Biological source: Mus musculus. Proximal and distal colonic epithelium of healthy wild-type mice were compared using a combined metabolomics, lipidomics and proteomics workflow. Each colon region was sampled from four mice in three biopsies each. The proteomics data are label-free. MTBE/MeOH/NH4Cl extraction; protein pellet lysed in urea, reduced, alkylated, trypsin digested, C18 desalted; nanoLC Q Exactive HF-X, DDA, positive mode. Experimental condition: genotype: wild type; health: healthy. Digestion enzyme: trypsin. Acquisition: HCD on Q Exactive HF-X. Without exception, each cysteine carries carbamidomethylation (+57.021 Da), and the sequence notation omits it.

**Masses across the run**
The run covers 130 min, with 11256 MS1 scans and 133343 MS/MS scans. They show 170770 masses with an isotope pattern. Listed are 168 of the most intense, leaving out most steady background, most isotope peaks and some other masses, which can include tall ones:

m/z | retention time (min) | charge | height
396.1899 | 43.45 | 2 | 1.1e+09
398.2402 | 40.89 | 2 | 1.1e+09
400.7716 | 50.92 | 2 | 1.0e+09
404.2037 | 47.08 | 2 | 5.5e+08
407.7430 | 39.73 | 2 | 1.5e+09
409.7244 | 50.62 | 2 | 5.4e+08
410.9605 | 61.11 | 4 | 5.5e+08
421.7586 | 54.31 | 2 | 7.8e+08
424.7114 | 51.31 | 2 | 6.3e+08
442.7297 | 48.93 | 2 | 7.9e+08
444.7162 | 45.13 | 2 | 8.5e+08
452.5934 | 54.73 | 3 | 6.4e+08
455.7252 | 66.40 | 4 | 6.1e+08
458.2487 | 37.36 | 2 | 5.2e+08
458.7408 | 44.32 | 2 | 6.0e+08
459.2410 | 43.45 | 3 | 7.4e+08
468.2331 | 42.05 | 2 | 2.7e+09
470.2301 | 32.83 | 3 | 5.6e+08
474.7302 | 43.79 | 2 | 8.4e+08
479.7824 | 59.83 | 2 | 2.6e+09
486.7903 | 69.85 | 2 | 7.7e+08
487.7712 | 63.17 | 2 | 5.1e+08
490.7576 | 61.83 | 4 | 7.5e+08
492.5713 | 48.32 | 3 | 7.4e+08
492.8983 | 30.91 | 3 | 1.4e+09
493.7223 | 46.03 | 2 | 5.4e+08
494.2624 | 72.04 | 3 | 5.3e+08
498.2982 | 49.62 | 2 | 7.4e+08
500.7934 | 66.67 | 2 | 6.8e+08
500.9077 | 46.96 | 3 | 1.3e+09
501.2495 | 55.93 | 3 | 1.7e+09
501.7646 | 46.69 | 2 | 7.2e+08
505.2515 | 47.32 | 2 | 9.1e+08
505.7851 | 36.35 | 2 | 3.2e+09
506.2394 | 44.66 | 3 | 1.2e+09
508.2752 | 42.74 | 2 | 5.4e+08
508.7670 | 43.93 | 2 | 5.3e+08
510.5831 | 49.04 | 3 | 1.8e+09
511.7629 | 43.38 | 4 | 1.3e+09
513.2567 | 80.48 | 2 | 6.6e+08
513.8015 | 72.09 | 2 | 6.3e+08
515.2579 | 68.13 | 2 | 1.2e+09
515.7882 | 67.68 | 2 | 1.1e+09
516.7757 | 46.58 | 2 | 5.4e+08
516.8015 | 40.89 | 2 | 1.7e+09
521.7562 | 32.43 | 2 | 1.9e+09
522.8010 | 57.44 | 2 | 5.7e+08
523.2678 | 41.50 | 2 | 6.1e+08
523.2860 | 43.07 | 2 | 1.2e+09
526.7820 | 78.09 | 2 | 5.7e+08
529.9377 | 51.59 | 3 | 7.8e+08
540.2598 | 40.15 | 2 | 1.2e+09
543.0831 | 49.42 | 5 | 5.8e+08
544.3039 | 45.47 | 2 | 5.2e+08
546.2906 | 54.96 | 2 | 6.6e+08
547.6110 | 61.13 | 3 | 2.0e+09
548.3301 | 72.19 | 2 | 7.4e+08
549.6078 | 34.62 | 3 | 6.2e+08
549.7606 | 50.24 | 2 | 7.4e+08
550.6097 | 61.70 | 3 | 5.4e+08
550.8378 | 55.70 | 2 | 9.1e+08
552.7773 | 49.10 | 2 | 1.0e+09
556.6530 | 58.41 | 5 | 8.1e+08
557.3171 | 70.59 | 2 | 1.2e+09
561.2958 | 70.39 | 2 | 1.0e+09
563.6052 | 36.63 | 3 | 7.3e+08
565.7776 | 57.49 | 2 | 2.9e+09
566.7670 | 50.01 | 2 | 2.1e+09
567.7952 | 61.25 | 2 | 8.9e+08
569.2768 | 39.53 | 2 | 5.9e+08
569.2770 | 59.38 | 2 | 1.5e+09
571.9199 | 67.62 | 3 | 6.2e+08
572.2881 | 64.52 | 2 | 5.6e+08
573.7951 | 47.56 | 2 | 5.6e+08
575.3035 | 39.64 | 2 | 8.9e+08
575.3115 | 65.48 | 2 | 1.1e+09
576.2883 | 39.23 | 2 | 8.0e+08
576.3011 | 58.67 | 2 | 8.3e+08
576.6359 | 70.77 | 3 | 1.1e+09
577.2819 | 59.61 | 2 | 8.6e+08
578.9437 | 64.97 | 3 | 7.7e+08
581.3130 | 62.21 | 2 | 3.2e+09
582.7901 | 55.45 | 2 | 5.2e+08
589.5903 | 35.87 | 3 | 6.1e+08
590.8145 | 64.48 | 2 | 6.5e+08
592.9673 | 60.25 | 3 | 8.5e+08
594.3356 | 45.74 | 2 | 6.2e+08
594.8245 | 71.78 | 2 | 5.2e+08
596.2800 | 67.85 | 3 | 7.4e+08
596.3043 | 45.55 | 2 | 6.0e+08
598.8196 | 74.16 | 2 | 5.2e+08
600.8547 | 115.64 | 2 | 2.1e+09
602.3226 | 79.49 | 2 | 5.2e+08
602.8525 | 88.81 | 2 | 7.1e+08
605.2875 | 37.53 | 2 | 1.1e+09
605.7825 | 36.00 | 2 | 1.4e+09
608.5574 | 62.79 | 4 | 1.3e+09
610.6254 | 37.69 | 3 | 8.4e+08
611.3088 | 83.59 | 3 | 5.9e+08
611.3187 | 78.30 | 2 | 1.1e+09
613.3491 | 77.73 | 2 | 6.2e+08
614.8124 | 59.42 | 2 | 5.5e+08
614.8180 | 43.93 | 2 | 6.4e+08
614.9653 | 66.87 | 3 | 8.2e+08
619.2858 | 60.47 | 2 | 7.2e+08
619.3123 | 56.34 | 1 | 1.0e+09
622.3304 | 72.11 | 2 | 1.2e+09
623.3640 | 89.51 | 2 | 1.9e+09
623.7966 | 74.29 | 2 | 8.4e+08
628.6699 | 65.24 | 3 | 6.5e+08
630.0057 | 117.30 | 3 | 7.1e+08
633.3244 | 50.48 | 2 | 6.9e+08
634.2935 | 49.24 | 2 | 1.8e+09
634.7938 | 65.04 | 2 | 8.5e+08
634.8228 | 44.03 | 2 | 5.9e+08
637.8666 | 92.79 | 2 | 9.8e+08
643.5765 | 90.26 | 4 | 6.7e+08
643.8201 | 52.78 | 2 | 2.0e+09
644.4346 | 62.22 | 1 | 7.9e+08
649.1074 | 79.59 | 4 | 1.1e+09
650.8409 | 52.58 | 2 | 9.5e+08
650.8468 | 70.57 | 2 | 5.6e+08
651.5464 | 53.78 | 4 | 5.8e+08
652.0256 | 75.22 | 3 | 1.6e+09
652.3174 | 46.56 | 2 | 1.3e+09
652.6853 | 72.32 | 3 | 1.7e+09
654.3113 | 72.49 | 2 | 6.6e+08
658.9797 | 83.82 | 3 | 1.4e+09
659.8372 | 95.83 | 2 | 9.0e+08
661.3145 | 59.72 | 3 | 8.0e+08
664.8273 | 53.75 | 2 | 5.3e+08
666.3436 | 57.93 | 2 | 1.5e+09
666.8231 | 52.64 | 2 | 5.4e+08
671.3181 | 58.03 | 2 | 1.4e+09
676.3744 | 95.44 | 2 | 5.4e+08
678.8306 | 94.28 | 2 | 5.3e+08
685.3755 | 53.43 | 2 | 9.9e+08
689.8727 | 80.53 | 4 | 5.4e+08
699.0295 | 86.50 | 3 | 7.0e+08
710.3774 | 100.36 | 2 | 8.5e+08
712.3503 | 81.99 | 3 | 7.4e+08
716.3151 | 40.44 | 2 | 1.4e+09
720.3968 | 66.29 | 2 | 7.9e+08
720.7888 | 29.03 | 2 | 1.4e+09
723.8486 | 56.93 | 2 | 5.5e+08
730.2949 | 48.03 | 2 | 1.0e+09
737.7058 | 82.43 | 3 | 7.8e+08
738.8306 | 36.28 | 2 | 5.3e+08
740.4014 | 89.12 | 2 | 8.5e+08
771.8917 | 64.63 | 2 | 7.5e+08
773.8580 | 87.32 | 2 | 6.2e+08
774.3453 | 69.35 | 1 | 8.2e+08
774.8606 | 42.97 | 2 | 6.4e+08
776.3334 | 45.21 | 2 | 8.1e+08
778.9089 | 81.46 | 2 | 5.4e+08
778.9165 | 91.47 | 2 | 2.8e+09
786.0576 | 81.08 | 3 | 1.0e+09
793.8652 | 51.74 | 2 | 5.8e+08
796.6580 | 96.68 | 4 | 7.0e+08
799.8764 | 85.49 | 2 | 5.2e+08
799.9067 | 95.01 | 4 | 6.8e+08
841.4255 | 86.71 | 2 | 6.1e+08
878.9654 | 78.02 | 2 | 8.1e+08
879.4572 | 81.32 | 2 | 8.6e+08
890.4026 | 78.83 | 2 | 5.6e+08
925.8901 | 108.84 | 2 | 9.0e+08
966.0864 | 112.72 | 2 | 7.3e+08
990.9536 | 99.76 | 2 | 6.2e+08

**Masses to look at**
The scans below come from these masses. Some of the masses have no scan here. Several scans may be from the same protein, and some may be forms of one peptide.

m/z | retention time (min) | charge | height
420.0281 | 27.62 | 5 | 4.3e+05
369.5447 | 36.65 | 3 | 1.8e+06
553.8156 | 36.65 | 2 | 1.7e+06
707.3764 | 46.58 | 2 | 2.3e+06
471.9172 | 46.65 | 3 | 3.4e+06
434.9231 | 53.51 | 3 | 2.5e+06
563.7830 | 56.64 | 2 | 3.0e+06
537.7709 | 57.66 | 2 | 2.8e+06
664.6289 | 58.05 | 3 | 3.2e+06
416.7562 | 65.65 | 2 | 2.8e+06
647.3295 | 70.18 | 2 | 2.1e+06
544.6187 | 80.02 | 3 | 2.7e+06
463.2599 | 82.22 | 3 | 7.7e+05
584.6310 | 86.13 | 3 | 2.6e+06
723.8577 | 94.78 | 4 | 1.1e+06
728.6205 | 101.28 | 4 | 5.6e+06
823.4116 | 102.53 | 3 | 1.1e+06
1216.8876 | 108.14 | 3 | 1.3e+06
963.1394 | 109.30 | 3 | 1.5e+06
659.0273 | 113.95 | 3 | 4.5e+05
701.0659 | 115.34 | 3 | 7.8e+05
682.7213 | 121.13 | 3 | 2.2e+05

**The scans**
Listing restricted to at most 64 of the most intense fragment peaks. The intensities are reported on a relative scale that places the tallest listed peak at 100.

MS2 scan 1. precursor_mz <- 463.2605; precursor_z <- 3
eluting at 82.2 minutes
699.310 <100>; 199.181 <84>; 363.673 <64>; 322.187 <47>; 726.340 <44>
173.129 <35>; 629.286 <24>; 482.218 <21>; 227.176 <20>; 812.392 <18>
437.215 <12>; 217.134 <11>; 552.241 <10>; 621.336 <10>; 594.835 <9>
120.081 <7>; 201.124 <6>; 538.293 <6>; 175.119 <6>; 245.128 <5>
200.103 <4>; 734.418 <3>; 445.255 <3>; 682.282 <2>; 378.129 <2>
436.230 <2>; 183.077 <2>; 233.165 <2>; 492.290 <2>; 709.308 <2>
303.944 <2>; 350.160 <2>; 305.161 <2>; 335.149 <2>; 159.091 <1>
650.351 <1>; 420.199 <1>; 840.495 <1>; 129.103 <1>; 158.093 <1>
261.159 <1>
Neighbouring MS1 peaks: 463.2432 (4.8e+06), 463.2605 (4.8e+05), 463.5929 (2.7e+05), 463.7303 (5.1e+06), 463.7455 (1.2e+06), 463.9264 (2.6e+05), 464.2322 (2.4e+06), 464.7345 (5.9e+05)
Interpreted peaks:
175.119,y1 +R
445.255,y8 2+
538.293,y9 2+ +W
594.835,y10 2+ +L
200.103,b2 +AQ
158.093,y1-NH3
650.351,y11-NH3 2+
183.077,b2-NH3
120.081,F immonium
159.091,W immonium
Proposed sequence: AQLWSGFLGRPR - fairly high, 90%
Probably mixed in: IIFDDFR, 2+, precursor 463.24. Ions: b2 227.176, y2 322.187, y3 437.215, y4 552.241, y5 699.310, y6 812.392

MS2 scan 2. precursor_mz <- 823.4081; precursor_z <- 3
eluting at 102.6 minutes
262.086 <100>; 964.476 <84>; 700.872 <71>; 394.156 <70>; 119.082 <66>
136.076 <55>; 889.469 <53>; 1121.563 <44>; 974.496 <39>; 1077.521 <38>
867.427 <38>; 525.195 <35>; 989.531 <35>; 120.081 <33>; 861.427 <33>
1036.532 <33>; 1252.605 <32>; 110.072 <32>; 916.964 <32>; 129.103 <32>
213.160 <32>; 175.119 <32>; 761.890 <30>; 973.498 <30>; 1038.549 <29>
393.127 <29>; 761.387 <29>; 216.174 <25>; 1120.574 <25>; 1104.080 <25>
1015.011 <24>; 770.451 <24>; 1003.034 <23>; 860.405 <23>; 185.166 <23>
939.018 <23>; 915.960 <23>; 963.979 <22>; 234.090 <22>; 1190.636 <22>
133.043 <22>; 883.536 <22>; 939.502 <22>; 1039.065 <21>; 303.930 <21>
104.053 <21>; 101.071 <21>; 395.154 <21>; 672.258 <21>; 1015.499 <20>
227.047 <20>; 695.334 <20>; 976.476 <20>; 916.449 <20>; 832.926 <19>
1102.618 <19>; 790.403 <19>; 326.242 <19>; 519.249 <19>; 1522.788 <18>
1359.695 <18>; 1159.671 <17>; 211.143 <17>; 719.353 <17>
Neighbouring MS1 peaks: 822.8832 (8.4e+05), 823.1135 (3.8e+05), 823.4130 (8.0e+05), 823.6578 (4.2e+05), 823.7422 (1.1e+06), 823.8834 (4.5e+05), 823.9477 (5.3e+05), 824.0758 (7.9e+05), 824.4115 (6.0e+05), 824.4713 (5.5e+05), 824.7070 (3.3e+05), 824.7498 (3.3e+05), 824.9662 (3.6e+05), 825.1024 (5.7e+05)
Interpreted peaks:
989.531,y8
1102.618,y9 +L
1359.695,y11 +EQ
1522.788,y12 +Y
761.890,y12 2+
832.926,y14 2+ +AA
889.469,y15 2+ +I
939.018,y16 2+ +V
1003.034,y17 2+ +Q
1038.549,y18 2+ +A
1104.080,y19 2+ +M
262.086,b2 +TC
393.127,b3 +M
129.103,y1-H2O
234.090,a2
101.071,Q immonium
104.053,M immonium
133.043,C(cam) immonium
136.076,Y immonium
Proposed sequence: TCMAQVIAAYEQLTEENQIKK - high, 99%

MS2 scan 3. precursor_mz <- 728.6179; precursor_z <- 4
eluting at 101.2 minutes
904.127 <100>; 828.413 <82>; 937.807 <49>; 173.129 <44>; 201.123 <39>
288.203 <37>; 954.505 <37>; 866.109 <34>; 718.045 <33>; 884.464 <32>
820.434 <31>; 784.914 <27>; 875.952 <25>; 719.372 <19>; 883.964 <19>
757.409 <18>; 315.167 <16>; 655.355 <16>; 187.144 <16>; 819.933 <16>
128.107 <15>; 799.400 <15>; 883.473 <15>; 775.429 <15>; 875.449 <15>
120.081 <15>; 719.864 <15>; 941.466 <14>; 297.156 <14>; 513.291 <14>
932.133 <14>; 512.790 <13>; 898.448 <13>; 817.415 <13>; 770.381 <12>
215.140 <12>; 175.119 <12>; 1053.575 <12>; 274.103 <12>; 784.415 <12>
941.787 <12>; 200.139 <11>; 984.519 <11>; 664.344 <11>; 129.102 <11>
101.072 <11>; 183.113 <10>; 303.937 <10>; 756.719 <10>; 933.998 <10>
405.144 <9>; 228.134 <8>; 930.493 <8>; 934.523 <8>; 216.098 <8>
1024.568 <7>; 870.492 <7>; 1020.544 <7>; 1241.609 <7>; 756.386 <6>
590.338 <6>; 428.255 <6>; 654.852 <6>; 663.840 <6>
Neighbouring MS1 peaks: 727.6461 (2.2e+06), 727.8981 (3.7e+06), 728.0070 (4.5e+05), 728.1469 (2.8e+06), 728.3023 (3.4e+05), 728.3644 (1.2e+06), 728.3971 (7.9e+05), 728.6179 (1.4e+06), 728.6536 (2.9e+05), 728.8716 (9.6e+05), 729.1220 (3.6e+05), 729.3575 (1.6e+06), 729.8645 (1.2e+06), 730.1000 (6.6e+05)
Interpreted peaks:
175.119,y1 +R
590.338,y10 2+
654.852,y11 2+ +E
775.429,y13 2+ +LQ
883.473,y15 2+ +TD
718.045,y18 3+ +TRE
756.386,y19 3+ +D
799.400,y20 3+ +E
828.413,y21 3+ +S
866.109,y22 3+ +L
904.127,y23 3+ +N
937.807,y24 3+ +T
201.123,b2 +VT
315.167,b3 +N
428.255,b4 +L
183.113,b2-H2O
297.156,b3-H2O
173.129,a2
200.139,internal NL-CO
216.098,internal TN
228.134,internal NL
101.072,Q immonium
120.081,F immonium
655.355,y11 2+ 13C
756.719,y19 3+ 13C
Proposed sequence: VTNLSEDTRETDLQELFRPFGSISR at M+1 - very low, 20%; else VTNLSEDTR[Deamidated]ETDLQELFRPFGSISR - very low, 10%; else VTNLSEDTRETDLQ[Deamidated]ELFRPFGSISR - very low, 10%

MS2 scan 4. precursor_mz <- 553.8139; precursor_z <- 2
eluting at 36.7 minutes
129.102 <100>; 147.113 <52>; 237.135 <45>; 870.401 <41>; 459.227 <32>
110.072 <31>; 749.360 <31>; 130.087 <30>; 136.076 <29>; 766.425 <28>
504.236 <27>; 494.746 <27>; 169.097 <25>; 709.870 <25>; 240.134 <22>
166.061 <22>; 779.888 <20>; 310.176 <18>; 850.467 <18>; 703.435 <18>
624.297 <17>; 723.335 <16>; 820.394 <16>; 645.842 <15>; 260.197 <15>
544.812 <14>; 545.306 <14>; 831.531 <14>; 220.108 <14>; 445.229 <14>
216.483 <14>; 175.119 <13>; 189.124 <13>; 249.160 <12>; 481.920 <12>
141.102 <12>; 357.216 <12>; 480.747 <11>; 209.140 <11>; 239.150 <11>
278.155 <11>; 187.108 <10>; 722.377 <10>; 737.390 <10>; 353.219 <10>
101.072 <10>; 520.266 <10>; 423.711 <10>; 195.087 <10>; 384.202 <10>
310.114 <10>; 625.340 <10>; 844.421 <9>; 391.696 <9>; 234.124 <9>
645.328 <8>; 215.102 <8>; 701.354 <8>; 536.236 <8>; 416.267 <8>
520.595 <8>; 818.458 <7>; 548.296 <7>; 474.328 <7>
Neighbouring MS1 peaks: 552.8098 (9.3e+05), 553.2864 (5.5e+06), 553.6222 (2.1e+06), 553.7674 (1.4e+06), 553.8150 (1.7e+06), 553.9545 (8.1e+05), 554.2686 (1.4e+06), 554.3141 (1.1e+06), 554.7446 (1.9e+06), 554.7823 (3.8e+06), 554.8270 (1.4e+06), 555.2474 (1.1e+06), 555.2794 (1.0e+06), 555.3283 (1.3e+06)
Interpreted peaks:
147.113,y1 +K
310.176,y2 +Y
624.297,y5 +AQD
737.390,y6 +I
850.467,y7 +L
129.102,y1-H2O
130.087,y1-NH3
536.236,y4-NH3
239.150,b2-H2O
240.134,b2-NH3
353.219,b3-NH3
101.072,a1
544.812,precursor-H2O 2+
545.306,precursor-NH3 2+
136.076,Y immonium
Proposed sequence: QKLIAQDYK - high, 99%

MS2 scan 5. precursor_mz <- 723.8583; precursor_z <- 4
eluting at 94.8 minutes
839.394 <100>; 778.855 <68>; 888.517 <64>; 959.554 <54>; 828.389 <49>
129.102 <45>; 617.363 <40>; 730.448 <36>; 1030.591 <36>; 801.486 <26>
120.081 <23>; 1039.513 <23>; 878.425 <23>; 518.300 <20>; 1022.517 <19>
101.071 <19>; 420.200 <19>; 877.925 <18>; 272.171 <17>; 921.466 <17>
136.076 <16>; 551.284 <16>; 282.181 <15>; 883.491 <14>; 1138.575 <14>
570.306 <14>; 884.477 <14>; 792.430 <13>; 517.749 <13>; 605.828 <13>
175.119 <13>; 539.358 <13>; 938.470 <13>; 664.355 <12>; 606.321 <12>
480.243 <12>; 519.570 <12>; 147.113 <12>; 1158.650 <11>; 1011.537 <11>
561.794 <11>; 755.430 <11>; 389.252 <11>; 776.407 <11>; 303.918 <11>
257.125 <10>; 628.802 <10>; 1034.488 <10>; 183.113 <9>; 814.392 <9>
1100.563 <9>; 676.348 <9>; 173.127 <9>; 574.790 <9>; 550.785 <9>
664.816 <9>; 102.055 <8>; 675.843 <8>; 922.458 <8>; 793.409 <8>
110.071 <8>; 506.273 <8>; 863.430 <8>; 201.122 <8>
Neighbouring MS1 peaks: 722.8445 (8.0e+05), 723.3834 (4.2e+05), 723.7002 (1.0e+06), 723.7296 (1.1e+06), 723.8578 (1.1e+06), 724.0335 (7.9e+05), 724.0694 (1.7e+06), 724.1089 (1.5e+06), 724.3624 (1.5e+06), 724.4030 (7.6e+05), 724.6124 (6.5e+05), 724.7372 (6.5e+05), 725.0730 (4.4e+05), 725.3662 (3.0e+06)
Interpreted peaks:
147.113,y1 +K
480.243,y4 +FGE
839.394,y7 +PFD
420.200,y7 2+
938.470,y8 +V
1039.513,y9 +T
1138.575,y10 +V
878.425,y25 3+
628.802,b12 2+
778.855,b15 2+ +AND
519.570,b15 3+
828.389,b16 2+ +V
877.925,b17 2+ +V
129.102,y1-H2O
102.055,E immonium
110.071,H immonium
120.081,F immonium
Proposed sequence: MKETAHSVLGSDANDVVVTVPFDFGEK - fairly high, 90%
Probably mixed in: KPSLLSEQQQAASALVETIR, 3+, precursor 723.74. Ions: y1 175.119, y3 389.252, b5 539.358, y5 617.363, y6 730.448, b7 755.430, y7 801.486, b8 883.491, y8 888.517, y9 959.554, y10 1030.591, y11 1158.650

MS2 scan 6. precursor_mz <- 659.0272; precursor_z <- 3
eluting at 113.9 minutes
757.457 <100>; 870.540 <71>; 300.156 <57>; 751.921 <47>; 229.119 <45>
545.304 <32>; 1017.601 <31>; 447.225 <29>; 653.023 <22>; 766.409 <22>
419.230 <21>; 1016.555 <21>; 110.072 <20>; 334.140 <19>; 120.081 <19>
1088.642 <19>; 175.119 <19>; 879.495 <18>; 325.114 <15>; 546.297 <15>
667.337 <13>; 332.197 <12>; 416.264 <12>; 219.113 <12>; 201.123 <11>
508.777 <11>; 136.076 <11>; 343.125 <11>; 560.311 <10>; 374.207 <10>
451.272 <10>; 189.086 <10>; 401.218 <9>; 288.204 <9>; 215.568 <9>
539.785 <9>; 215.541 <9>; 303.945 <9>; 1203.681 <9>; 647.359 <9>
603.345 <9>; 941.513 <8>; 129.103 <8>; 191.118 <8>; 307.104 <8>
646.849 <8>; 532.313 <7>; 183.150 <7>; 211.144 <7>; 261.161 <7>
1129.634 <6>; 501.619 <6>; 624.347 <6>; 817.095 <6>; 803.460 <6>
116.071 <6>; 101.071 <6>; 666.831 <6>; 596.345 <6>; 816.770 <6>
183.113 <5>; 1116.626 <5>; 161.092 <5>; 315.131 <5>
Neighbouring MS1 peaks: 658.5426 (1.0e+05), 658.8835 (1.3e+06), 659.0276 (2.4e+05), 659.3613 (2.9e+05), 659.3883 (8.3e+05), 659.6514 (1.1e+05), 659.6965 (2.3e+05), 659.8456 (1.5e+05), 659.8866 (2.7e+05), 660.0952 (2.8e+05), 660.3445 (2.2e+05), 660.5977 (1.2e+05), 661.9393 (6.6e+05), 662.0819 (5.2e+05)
Interpreted peaks:
175.119,y1 +R
288.204,y2 +L
451.272,y3 +Y
667.337,y5 +TD
766.409,y6 +V
879.495,y7 +L
1016.555,y8 +H
508.777,y8 2+
1129.634,y9 +L
646.849,y10 2+ +Y
751.921,y12 2+ +PL
343.125,b4-NH3
941.513,b9-H2O
539.785,b10-H2O 2+
101.071,a1
653.023,precursor-H2O 3+
374.207,internal PLY
624.347,internal PLYLH
110.072,H immonium
136.076,Y immonium
Proposed sequence: QGSSLPLYLHLVTDYLR - high, 99%
Probably mixed in: LDAFLVLEQLR, 2+, precursor 658.88. Ions: b2 229.119, b3 300.156, y3 416.264, b4 447.225, y4 545.304, b5 560.311, y6 757.457, y7 870.540, y8 1017.601, y9 1088.642

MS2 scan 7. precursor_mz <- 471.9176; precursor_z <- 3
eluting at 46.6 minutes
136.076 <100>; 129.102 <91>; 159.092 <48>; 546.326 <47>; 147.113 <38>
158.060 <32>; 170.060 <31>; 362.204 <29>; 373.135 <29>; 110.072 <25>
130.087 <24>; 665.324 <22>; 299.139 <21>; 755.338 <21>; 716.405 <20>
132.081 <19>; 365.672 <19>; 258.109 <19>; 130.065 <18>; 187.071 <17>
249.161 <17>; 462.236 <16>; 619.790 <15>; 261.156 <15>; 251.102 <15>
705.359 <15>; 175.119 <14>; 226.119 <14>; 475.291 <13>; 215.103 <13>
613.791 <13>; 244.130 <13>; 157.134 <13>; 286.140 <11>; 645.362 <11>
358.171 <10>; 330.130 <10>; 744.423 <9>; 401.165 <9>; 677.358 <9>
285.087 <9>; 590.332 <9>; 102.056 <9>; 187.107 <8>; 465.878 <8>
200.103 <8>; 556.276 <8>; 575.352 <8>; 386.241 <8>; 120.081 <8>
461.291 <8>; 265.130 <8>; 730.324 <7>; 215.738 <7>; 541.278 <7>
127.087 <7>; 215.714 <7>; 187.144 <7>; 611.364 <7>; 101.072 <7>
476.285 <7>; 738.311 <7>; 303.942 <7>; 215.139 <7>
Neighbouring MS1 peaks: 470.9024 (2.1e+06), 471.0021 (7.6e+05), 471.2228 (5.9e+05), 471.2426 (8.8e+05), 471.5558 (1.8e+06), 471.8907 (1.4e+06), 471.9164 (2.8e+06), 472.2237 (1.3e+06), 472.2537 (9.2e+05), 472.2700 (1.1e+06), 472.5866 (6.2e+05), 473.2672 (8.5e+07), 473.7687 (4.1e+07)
Interpreted peaks:
147.113,y1 +K
261.156,y2 +N
362.204,y3 +T
475.291,y4 +I
546.326,y5 +A
755.338,b6
129.102,y1-H2O
130.087,y1-NH3
244.130,y2-NH3
738.311,b6-NH3
299.139,a2
358.171,internal DKN
136.076,Y immonium
Proposed sequence: YYDKNAIAITNK - high, 99%

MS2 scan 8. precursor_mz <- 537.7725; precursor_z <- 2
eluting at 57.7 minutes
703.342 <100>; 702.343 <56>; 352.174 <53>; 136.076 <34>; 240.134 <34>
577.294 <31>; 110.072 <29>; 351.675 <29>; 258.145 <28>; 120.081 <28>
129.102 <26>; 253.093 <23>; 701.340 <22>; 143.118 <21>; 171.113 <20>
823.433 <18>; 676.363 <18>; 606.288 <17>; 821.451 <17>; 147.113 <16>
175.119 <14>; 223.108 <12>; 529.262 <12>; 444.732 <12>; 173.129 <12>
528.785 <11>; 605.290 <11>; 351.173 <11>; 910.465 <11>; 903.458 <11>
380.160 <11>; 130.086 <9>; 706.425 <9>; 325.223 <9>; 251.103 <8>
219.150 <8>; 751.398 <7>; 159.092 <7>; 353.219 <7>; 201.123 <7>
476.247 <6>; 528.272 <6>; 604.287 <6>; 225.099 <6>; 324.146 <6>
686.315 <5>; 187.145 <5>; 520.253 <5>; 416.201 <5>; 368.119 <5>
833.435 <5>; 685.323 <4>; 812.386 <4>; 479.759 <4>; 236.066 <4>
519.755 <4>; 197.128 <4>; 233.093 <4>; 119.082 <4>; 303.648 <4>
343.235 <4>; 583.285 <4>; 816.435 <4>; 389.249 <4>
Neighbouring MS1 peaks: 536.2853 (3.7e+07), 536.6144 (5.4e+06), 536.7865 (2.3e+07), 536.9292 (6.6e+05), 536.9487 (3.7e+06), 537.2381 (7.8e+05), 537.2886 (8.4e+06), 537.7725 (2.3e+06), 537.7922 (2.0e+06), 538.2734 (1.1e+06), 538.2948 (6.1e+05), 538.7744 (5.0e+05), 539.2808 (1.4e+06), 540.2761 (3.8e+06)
Interpreted peaks:
175.119,y1 +R
476.247,y4 +TAE
577.294,y5 +T
676.363,y6 +V
823.433,y7 +F
910.465,y8 +S
251.103,b2 +YS
233.093,b2-H2O
380.160,b3-H2O
223.108,a2
120.081,F immonium
136.076,Y immonium
Proposed sequence: YSFVTTAER at M+1 - fairly high, 90%

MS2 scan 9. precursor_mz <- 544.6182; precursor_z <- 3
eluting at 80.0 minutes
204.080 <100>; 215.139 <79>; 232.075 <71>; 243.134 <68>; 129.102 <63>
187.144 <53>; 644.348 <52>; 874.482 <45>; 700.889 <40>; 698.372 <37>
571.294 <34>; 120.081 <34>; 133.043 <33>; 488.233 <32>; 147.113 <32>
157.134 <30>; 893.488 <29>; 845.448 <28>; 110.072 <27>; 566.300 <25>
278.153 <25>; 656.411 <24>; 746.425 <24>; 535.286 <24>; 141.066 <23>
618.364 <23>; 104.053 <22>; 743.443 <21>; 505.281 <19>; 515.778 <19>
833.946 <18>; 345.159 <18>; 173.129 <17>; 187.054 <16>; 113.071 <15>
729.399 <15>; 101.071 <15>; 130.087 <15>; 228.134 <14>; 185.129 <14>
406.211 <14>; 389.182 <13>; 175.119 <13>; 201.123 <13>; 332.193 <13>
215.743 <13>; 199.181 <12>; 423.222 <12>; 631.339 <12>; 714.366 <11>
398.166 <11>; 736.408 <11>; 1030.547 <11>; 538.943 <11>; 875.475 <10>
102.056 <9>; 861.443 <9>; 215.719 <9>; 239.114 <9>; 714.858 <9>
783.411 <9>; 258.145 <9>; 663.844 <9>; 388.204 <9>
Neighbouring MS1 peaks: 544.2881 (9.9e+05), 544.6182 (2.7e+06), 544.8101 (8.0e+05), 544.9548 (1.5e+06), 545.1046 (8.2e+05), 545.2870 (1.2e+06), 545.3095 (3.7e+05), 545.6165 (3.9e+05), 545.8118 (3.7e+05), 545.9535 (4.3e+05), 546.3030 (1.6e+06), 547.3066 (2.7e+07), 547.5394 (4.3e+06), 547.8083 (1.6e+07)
Interpreted peaks:
147.113,y1 +K
278.153,y2 +M
406.211,y3 +Q
505.281,y4 +V
618.364,y5 +L
746.425,y6 +Q
893.488,y7 +F
1030.547,y8 +H
515.778,y8 2+
566.300,y9 2+ +T
644.348,y11 2+ +GV
700.889,y12 2+ +I
736.408,y13 2+ +A
232.075,b2 +CA
345.159,b3 +I
129.102,y1-H2O
130.087,y1-NH3
388.204,y3-H2O
389.182,y3-NH3
729.399,y6-NH3
133.043,a1
204.080,a2
538.943,precursor-NH3 3+
157.134,internal AI-CO
173.129,internal VT-CO
185.129,internal AI
201.123,internal VT
228.134,internal VQ
239.114,internal TH
258.145,internal GVT
101.071,Q immonium
104.053,M immonium
110.072,H immonium
120.081,F immonium
Proposed sequence: CAIGVTHFQLVQMK - high, 99%

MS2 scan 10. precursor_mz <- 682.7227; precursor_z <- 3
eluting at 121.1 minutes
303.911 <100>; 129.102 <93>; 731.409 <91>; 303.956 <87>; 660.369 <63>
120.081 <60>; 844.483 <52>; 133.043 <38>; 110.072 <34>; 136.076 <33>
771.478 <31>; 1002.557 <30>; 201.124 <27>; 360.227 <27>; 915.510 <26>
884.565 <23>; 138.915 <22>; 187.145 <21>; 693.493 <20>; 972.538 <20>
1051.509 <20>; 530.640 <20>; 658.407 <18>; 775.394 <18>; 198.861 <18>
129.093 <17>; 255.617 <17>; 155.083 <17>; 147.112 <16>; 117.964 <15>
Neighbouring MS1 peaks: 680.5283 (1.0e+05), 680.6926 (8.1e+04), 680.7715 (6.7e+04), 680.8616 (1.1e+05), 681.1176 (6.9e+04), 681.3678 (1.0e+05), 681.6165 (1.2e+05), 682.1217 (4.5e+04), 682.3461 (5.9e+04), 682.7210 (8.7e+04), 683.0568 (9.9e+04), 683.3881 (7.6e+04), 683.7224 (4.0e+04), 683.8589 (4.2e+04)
Interpreted peaks:
147.112,y1 +K
360.227,y3 +NV
660.369,y6 +SNV
731.409,y7 +A
844.483,y8 +L
915.510,y9 +A
1002.557,y10 +S
658.407,b6
771.478,b7 +L
884.565,b8 +L
129.102,y1-H2O
133.043,C(cam) immonium
Proposed sequence: KMALLTLLCSALASNVNVK - high, 99%

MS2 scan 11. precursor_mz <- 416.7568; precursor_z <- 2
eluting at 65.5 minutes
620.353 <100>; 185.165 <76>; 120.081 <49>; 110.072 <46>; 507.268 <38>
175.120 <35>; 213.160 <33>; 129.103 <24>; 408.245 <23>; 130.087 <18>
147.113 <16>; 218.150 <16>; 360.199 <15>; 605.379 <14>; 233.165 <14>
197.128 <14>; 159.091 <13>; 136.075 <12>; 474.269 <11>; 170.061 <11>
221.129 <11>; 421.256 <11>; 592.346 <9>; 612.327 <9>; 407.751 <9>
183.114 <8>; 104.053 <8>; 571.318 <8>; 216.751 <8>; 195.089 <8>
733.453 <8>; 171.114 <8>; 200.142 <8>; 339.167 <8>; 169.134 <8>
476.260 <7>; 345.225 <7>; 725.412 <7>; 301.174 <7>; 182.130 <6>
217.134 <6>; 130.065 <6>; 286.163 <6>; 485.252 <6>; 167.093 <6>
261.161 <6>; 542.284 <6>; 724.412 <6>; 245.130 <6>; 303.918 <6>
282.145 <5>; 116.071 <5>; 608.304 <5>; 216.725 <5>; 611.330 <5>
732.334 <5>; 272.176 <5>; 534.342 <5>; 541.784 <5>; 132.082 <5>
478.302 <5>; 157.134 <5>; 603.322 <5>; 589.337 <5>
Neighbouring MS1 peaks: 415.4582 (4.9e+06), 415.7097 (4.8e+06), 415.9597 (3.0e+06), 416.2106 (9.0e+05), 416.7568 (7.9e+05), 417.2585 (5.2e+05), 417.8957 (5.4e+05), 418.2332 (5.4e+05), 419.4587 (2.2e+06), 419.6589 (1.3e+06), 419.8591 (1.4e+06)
Interpreted peaks:
175.120,y1 +R
360.199,y3 +GQ
507.268,y4 +F
620.353,y5 +L
213.160,b2 +VI
603.322,y5-NH3
185.165,a2
407.751,precursor-H2O 2+
408.245,precursor-NH3 2+
233.165,internal LF-CO
261.161,internal LF
120.081,F immonium
Proposed sequence: VILFGQR - fairly high, 85%

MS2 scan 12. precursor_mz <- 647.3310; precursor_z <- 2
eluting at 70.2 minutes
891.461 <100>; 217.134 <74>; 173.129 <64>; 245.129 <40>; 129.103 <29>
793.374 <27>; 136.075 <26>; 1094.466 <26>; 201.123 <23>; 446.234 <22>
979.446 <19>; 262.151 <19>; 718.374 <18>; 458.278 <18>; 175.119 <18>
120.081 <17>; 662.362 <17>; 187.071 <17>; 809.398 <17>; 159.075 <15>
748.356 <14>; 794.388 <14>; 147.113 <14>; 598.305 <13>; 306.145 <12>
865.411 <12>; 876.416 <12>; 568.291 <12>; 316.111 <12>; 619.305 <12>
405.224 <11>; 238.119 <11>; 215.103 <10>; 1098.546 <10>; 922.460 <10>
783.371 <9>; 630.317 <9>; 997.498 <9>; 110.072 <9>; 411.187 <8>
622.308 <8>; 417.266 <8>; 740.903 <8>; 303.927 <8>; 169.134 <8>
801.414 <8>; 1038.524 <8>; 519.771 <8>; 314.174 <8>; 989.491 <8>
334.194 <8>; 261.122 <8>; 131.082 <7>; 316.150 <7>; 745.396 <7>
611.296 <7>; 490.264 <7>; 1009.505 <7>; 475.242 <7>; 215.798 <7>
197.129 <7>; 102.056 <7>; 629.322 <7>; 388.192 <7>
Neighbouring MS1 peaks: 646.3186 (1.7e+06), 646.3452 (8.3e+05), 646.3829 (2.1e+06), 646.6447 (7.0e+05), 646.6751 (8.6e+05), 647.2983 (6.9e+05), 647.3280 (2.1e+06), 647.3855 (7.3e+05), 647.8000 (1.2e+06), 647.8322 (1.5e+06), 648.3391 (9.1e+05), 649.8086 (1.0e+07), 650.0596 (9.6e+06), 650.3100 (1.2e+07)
Interpreted peaks:
147.113,y1 +K
891.461,y8
446.234,y8 2+
1038.524,y9 +F
519.771,y9 2+
568.291,y10 2+ +P
159.075,b2 +AS
129.103,y1-H2O
261.122,y2-NH3
238.119,b3-H2O
131.082,a2
120.081,F immonium
Proposed sequence: ASPFPSNTTLMK - fairly high, 90%

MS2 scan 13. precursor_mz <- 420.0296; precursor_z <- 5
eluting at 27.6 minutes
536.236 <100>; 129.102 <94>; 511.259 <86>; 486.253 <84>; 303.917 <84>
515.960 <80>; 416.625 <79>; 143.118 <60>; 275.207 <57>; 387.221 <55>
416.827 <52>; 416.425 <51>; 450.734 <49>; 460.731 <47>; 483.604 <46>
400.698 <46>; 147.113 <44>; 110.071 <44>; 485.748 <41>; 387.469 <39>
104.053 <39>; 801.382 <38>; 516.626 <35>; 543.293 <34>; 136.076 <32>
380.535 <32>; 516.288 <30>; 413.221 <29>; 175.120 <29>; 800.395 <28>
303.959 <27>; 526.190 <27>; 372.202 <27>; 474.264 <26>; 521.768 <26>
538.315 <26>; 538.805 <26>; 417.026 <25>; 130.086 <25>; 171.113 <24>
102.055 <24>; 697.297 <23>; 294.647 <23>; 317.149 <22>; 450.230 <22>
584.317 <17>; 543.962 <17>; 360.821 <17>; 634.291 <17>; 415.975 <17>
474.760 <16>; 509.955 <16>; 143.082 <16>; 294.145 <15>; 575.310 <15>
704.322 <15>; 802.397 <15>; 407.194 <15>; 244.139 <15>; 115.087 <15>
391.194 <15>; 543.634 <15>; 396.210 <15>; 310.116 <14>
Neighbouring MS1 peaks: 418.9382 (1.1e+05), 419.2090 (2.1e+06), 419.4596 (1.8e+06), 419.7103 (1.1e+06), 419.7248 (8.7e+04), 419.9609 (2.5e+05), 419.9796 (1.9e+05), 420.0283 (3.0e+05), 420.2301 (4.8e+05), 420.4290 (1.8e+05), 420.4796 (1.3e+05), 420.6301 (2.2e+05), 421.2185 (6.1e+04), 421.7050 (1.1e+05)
Interpreted peaks:
175.120,y1 +R
391.194,y3 +SE
396.210,y6 2+ +RPF
460.731,y7 2+ +E
511.259,y8 2+ +T
575.310,y9 2+ +K
543.293,y13 3+
244.139,b2 +SR
372.202,b3 +Q
474.264,b8 2+
538.315,b9 2+ +K
416.425,precursor-H2O 5+
416.625,precursor-NH3 5+
102.055,E immonium
416.827,precursor-NH3 5+ 13C
417.026,precursor-NH3 5+ 13C2
Proposed sequence: SRQPPRPQKTERPFSER - high, 99%
Probably mixed in: DKYEPAAVSEHGDKK, 4+, precursor 419.21. Ions: y1 147.113, y2 275.207, b3 407.194, b4 536.236, y5 584.317, y7 800.395

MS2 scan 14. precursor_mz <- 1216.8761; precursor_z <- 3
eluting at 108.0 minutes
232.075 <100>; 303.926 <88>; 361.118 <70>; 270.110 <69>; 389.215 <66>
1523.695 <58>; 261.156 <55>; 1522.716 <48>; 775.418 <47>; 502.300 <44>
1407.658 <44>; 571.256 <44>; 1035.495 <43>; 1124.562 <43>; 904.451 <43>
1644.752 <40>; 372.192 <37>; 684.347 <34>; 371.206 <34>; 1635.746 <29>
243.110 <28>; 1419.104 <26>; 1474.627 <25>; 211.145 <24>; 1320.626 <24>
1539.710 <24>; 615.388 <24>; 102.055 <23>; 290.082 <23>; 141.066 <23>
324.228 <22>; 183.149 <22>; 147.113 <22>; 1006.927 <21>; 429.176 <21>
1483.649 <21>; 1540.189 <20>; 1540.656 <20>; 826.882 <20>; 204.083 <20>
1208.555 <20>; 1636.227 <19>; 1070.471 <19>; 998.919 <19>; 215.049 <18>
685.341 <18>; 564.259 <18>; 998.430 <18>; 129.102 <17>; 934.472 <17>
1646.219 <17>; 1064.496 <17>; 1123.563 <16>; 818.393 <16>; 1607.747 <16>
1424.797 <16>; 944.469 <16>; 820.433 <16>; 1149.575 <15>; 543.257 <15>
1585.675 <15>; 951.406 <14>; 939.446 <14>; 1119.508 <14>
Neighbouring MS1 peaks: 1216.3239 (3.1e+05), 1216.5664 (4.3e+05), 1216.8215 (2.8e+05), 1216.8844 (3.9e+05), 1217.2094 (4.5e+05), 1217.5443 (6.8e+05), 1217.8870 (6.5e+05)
Interpreted peaks:
147.113,y1 +K
261.156,y2 +N
389.215,y3 +Q
502.300,y4 +I
615.388,y5 +L
775.418,y6 +C
904.451,y7 +E
1035.495,y8 +M
1320.626,y11 +GDL
1407.658,y12 +S
1522.716,y13 +D
1635.746,y14 +I
818.393,y14 2+
939.446,y16 2+ +NQ
1419.104,y24 2+
1539.710,y26 2+ +IQ
1644.752,y28 2+ +PI
232.075,b2 +AC
361.118,b3 +E
571.256,b5 +PI
684.347,b6 +I
1585.675,b13
129.102,y1-H2O
371.206,y3-H2O
372.192,y3-NH3
1474.627,y25-NH3 2+
1636.227,y28-NH3 2+
998.430,b17-H2O 2+
998.919,b17-NH3 2+
204.083,a2
543.257,a5
183.149,internal PI-CO
211.145,internal PI
243.110,internal NQ
290.082,internal CE
324.228,internal PII
429.176,internal ADNQ
102.055,E immonium
Proposed sequence: ACEPIIQN[Deamidated]FCHDVADNQIDSGDLMECLIQNK - low, 40%; else ACEPIIQNFCHDVADN[Deamidated]QIDSGDLMECLIQNK - very low, 25%
Same sequence; the site is what is uncertain.

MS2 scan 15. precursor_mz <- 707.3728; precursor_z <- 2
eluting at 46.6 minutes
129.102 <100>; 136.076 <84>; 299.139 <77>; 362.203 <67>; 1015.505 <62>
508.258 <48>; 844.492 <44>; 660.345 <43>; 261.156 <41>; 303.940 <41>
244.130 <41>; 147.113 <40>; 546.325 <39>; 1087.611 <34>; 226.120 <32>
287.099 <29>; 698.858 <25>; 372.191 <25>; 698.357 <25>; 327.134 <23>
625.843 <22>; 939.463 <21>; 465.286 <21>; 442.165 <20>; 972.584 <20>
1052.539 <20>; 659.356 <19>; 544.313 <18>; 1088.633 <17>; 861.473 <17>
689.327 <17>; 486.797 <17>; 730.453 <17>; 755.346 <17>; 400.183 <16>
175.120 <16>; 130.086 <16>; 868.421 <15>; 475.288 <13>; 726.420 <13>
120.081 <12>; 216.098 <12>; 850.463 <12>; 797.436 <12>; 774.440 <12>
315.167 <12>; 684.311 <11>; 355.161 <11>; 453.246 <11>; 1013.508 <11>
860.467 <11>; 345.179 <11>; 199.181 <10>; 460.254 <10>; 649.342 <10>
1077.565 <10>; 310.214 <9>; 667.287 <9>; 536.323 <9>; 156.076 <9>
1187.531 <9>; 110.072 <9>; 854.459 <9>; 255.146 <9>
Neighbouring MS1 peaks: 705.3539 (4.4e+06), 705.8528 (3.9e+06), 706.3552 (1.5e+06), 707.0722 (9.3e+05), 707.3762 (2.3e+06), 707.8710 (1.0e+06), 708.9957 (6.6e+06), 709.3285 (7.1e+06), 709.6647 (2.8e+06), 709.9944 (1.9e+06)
Same neutral mass as scan 7, at another charge and at about the same time. Recurring here: that scan's b6, y1, y2, y3, y4 and y5.
Interpreted peaks:
147.113,y1 +K
261.156,y2 +N
362.203,y3 +T
475.288,y4 +I
546.325,y5 +A
730.453,y7 +AI
844.492,y8 +N
972.584,y9 +K
486.797,y9 2+
1087.611,y10 +D
544.313,y10 2+
625.843,y11 2+ +Y
327.134,b2 +YY
442.165,b3 +D
684.311,b5 +KN
755.346,b6 +A
868.421,b7 +I
939.463,b8 +A
1052.539,b9 +I
129.102,y1-H2O
130.086,y1-NH3
244.130,y2-NH3
345.179,y3-NH3
299.139,a2
698.357,precursor-H2O 2+
698.858,precursor-NH3 2+
216.098,internal TN
136.076,Y immonium
Proposed sequence: YYDKNAIAITNK - high, 99%

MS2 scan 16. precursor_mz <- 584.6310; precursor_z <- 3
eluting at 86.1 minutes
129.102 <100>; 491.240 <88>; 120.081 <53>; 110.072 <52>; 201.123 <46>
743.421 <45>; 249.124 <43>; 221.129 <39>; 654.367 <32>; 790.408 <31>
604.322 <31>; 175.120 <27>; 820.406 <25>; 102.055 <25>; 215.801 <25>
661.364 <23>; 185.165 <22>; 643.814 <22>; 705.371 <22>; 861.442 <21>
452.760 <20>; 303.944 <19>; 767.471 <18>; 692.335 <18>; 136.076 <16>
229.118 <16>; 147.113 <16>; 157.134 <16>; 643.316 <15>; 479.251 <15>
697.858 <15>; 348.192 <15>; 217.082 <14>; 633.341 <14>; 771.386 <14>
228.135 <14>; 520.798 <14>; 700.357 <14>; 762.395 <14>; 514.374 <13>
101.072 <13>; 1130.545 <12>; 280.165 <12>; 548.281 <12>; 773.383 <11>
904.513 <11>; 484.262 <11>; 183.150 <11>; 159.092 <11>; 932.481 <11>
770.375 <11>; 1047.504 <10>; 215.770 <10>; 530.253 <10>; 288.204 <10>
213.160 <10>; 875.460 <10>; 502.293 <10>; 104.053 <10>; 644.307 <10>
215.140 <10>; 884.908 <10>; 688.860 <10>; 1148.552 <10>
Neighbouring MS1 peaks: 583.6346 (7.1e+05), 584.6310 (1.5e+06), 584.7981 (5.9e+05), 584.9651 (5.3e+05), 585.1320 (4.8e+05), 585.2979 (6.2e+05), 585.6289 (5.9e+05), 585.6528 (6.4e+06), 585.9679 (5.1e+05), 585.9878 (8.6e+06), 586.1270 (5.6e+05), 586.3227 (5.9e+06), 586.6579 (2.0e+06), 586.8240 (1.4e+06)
Interpreted peaks:
175.120,y1 +R
491.240,y4 +GQM
604.322,y5 +I
705.371,y6 +T
820.406,y7 +D
548.281,b4
661.364,b5 +I
790.408,b6 +E
861.442,b7 +A
932.481,b8 +A
1047.504,b9 +D
1148.552,b10 +T
773.383,b6-NH3
1130.545,b10-H2O
101.072,Q immonium
102.055,E immonium
104.053,M immonium
136.076,Y immonium
Proposed sequence: YRDLIEAADTIGQMR - high, 99%

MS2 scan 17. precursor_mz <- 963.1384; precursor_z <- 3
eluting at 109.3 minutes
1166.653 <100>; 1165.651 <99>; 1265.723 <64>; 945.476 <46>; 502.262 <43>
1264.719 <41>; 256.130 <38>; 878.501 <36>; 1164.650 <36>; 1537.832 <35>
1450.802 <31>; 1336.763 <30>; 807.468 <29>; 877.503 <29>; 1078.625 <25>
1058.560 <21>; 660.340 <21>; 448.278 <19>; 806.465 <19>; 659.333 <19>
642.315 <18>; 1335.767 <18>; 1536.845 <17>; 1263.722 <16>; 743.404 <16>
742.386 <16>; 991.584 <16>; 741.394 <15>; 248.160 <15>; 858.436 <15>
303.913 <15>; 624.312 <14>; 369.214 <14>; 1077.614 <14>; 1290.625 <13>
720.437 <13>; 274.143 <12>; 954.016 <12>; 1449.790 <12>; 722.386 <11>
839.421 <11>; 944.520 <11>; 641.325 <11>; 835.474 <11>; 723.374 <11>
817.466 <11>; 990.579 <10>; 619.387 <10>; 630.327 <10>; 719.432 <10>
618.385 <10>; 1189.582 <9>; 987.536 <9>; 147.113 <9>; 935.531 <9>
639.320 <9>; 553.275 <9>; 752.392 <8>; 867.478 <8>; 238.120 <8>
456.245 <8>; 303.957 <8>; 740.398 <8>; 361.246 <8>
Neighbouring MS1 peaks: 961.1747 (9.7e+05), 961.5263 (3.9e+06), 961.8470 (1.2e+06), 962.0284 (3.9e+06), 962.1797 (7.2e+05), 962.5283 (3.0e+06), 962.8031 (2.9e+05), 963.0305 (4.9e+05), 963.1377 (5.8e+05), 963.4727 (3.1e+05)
Interpreted peaks:
502.262,y4
630.327,y5 +Q
743.404,y6 +L
858.436,y7 +D
945.476,y8 +S
1058.560,y9 +L
1189.582,y10 +M
1290.625,y11 +T
639.320,b6
752.392,b7 +L
839.421,b8 +S
Proposed sequence: SVHSDILSLENQCLTMLSDLQPTER at M+1 - fairly high, 85%

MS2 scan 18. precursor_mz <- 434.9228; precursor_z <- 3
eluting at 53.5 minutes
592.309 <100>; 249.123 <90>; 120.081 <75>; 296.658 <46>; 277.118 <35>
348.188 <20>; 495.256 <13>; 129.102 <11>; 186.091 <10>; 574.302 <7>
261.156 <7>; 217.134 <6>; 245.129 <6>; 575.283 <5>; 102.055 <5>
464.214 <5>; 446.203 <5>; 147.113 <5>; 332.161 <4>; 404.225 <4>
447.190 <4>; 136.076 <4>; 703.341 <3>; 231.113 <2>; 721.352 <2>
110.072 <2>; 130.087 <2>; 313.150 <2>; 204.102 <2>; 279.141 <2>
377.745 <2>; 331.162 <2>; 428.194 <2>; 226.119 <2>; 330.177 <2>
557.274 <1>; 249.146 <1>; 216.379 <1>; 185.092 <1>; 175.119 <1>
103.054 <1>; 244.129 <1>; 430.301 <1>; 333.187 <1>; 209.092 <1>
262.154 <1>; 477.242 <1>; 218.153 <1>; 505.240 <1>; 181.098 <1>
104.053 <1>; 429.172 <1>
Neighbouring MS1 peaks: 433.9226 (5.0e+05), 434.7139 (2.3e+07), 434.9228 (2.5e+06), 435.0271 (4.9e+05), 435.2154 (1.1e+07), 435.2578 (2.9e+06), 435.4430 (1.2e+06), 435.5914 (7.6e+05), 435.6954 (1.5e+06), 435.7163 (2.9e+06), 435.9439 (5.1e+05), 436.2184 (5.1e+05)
Interpreted peaks:
175.119,y1 +R
262.154,y2 +S
333.187,y3 +A
404.225,y4 +A
245.129,y2-NH3
136.076,Y immonium
Proposed sequence: YQKPVLGLAASR - medium, 70%
Probably mixed in: FEPFSNK, 2+, precursor 434.71. Ions: y1 147.113, y2 261.156, b2 277.118, y3 348.188, y4 495.256, y5 592.309, y6 721.352

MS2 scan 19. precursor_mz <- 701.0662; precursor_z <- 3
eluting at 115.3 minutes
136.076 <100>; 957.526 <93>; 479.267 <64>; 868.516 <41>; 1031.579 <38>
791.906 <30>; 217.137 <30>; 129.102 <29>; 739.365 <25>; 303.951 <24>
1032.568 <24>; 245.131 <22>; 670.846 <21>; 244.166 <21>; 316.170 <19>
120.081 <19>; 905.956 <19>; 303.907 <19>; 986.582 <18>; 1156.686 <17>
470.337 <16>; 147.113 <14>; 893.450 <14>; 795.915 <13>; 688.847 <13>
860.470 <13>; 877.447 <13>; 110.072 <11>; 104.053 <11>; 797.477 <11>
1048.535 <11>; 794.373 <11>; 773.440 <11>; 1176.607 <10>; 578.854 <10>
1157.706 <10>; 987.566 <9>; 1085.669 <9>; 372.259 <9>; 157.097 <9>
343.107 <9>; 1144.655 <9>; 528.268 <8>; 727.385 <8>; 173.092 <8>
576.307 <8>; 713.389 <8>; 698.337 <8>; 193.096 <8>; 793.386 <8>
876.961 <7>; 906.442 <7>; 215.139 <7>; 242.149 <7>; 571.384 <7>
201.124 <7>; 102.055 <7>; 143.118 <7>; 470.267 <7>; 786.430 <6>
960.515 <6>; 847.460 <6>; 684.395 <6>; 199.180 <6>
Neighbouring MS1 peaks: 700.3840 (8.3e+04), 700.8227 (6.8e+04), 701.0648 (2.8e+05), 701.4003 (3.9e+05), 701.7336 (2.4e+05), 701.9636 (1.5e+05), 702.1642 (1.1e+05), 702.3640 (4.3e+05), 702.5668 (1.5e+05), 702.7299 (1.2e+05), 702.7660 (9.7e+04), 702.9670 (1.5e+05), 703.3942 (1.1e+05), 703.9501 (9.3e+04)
Interpreted peaks:
147.113,y1 +K
470.337,y4 +PLL
571.384,y5 +T
773.440,y7 +SD
860.470,y8 +S
957.526,y9 +P
479.267,y9 2+
684.395,b6
797.477,b7 +L
868.516,b8 +A
1031.579,b9 +Y
1144.655,b10 +L
129.102,y1-H2O
470.267,y9-H2O 2+
136.076,Y immonium
Proposed sequence: VKLDDLLAYLPSSDTPLLK - high, 99%

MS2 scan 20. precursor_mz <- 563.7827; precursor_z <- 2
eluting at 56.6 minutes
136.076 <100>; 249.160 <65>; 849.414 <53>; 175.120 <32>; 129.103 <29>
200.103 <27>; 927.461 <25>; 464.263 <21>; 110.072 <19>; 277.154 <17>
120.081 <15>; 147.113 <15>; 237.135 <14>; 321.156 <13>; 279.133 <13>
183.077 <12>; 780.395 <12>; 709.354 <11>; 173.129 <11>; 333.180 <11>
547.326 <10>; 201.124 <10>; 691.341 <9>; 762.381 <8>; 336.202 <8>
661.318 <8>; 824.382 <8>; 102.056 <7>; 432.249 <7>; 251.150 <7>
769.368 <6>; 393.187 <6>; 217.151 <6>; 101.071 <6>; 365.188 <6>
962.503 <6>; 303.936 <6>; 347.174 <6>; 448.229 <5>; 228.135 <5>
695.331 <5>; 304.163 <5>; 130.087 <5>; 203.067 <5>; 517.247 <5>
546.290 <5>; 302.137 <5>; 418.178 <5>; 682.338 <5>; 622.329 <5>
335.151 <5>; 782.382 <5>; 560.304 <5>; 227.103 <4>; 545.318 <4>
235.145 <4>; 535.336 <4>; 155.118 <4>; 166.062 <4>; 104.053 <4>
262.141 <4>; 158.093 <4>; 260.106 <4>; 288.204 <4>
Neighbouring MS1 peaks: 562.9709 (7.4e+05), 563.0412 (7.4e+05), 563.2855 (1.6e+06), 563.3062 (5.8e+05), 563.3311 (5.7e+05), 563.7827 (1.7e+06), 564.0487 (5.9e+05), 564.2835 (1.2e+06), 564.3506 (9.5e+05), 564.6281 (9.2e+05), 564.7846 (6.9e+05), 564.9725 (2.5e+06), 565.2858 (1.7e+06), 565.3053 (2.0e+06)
Interpreted peaks:
147.113,y1 +K
365.188,y3 +SM
622.329,y6 +SGL
709.354,y7 +S
780.395,y8 +A
927.461,y9 +F
200.103,b2 +AQ
347.174,b3 +F
762.381,b8
849.414,b9 +S
129.103,y1-H2O
130.087,y1-NH3
691.341,y7-H2O
183.077,b2-NH3
101.071,Q immonium
104.053,M immonium
120.081,F immonium
Proposed sequence: AQFASSGLSMK - high, 99%

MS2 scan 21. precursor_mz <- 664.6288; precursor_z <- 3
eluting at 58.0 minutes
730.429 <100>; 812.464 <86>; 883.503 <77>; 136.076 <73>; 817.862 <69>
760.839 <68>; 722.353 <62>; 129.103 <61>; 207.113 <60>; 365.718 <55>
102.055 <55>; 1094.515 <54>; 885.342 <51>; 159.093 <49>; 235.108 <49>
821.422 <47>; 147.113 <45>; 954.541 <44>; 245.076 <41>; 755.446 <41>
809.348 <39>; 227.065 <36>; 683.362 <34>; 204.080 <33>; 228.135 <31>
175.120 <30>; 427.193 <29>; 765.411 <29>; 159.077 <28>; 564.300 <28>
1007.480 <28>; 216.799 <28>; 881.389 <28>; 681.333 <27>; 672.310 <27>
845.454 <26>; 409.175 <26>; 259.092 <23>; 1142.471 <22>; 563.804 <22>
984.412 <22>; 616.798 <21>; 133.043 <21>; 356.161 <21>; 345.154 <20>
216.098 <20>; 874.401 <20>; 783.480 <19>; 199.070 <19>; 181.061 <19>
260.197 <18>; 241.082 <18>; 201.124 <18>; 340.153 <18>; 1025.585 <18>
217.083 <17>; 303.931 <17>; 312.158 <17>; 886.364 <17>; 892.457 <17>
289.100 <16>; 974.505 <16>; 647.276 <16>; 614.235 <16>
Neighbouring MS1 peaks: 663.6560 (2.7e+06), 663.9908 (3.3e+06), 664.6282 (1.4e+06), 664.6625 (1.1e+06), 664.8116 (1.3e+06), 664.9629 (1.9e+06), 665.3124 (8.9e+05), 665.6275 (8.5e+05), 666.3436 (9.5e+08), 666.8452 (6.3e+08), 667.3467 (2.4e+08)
Interpreted peaks:
147.113,y1 +K
260.197,y2 +L
730.429,y6
365.718,y6 2+
845.454,y7 +D
974.505,y8 +E
616.798,y10 2+ +EE
760.839,y12 2+ +CQ
817.862,y13 2+ +N
874.401,y14 2+ +L
245.076,b2 +ED
129.103,y1-H2O
672.310,y11-NH3 2+
809.348,y13-NH3 2+
227.065,b2-H2O
340.153,b3-H2O
102.055,a1
217.083,a2
133.043,C(cam) immonium
Proposed sequence: EDLNCQEEEDPMNKLK - high, 99%

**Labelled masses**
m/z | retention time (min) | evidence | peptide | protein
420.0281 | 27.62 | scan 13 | SRQPPRPQKTERPFSER | Tep1
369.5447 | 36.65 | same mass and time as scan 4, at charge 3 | QKLIAQDYK | Glg1
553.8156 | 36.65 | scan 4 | QKLIAQDYK | Glg1
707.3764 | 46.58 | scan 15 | YYDKNAIAITNK | Smap1
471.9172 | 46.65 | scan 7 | YYDKNAIAITNK | Smap1
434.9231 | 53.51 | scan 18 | YQKPVLGLAASR (uncertain) | Tep1, if the peptide is right
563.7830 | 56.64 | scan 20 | AQFASSGLSMK | Cog1
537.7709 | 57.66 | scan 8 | YSFVTTAER at M+1 | -
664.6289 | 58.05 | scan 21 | EDLNCQEEEDPMNKLK | Eif3g
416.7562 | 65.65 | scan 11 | VILFGQR | Tep1
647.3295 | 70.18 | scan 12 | ASPFPSNTTLMK | Tep1
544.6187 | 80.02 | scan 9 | CAIGVTHFQLVQMK | Glg1
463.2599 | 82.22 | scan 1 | AQLWSGFLGRPR | Tep1
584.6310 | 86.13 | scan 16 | YRDLIEAADTIGQMR | Cog1
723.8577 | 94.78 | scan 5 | MKETAHSVLGSDANDVVVTVPFDFGEK | Hspa14
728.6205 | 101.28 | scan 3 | VTNLSEDTRETDLQELFRPFGSISR at M+1 (only a guess) | Eif3g, if the peptide is right
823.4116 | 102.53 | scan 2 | TCMAQVIAAYEQLTEENQIKK | Cog1
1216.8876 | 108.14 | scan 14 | ACEPIIQN[Deamidated]FCHDVADNQIDSGDLMECLIQNK (only a guess) | Glg1, if the peptide is right
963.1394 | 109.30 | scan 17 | SVHSDILSLENQCLTMLSDLQPTER at M+1 | Tep1
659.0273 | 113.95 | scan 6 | QGSSLPLYLHLVTDYLR | Tep1
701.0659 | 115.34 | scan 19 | VKLDDLLAYLPSSDTPLLK | Cog1
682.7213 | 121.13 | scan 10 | KMALLTLLCSALASNVNVK | Tep1

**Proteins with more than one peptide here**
- Scans 1, 6, 10, 11, 12, 13 and 17: 7 peptides of Telomerase protein component 1 (Tep1, P97499). These scans cover residues 39-63, 249-267, 395-411, 590-601, 791-797, 1366-1382 and 1915-1926 of its 2629 residues. Scan 18 may belong here too.
- Scans 2, 16, 19 and 20: 4 peptides of Conserved oligomeric Golgi complex subunit 1 (Cog1, Q9Z160). These scans cover residues 56-70, 493-503, 524-542 and 773-793 of its 980 residues.
- Scans 4 and 9: 2 peptides of Golgi apparatus protein 1 (Glg1, Q61543). These scans cover residues 355-363 and 730-743 of its 1175 residues. Scan 14 may belong here too.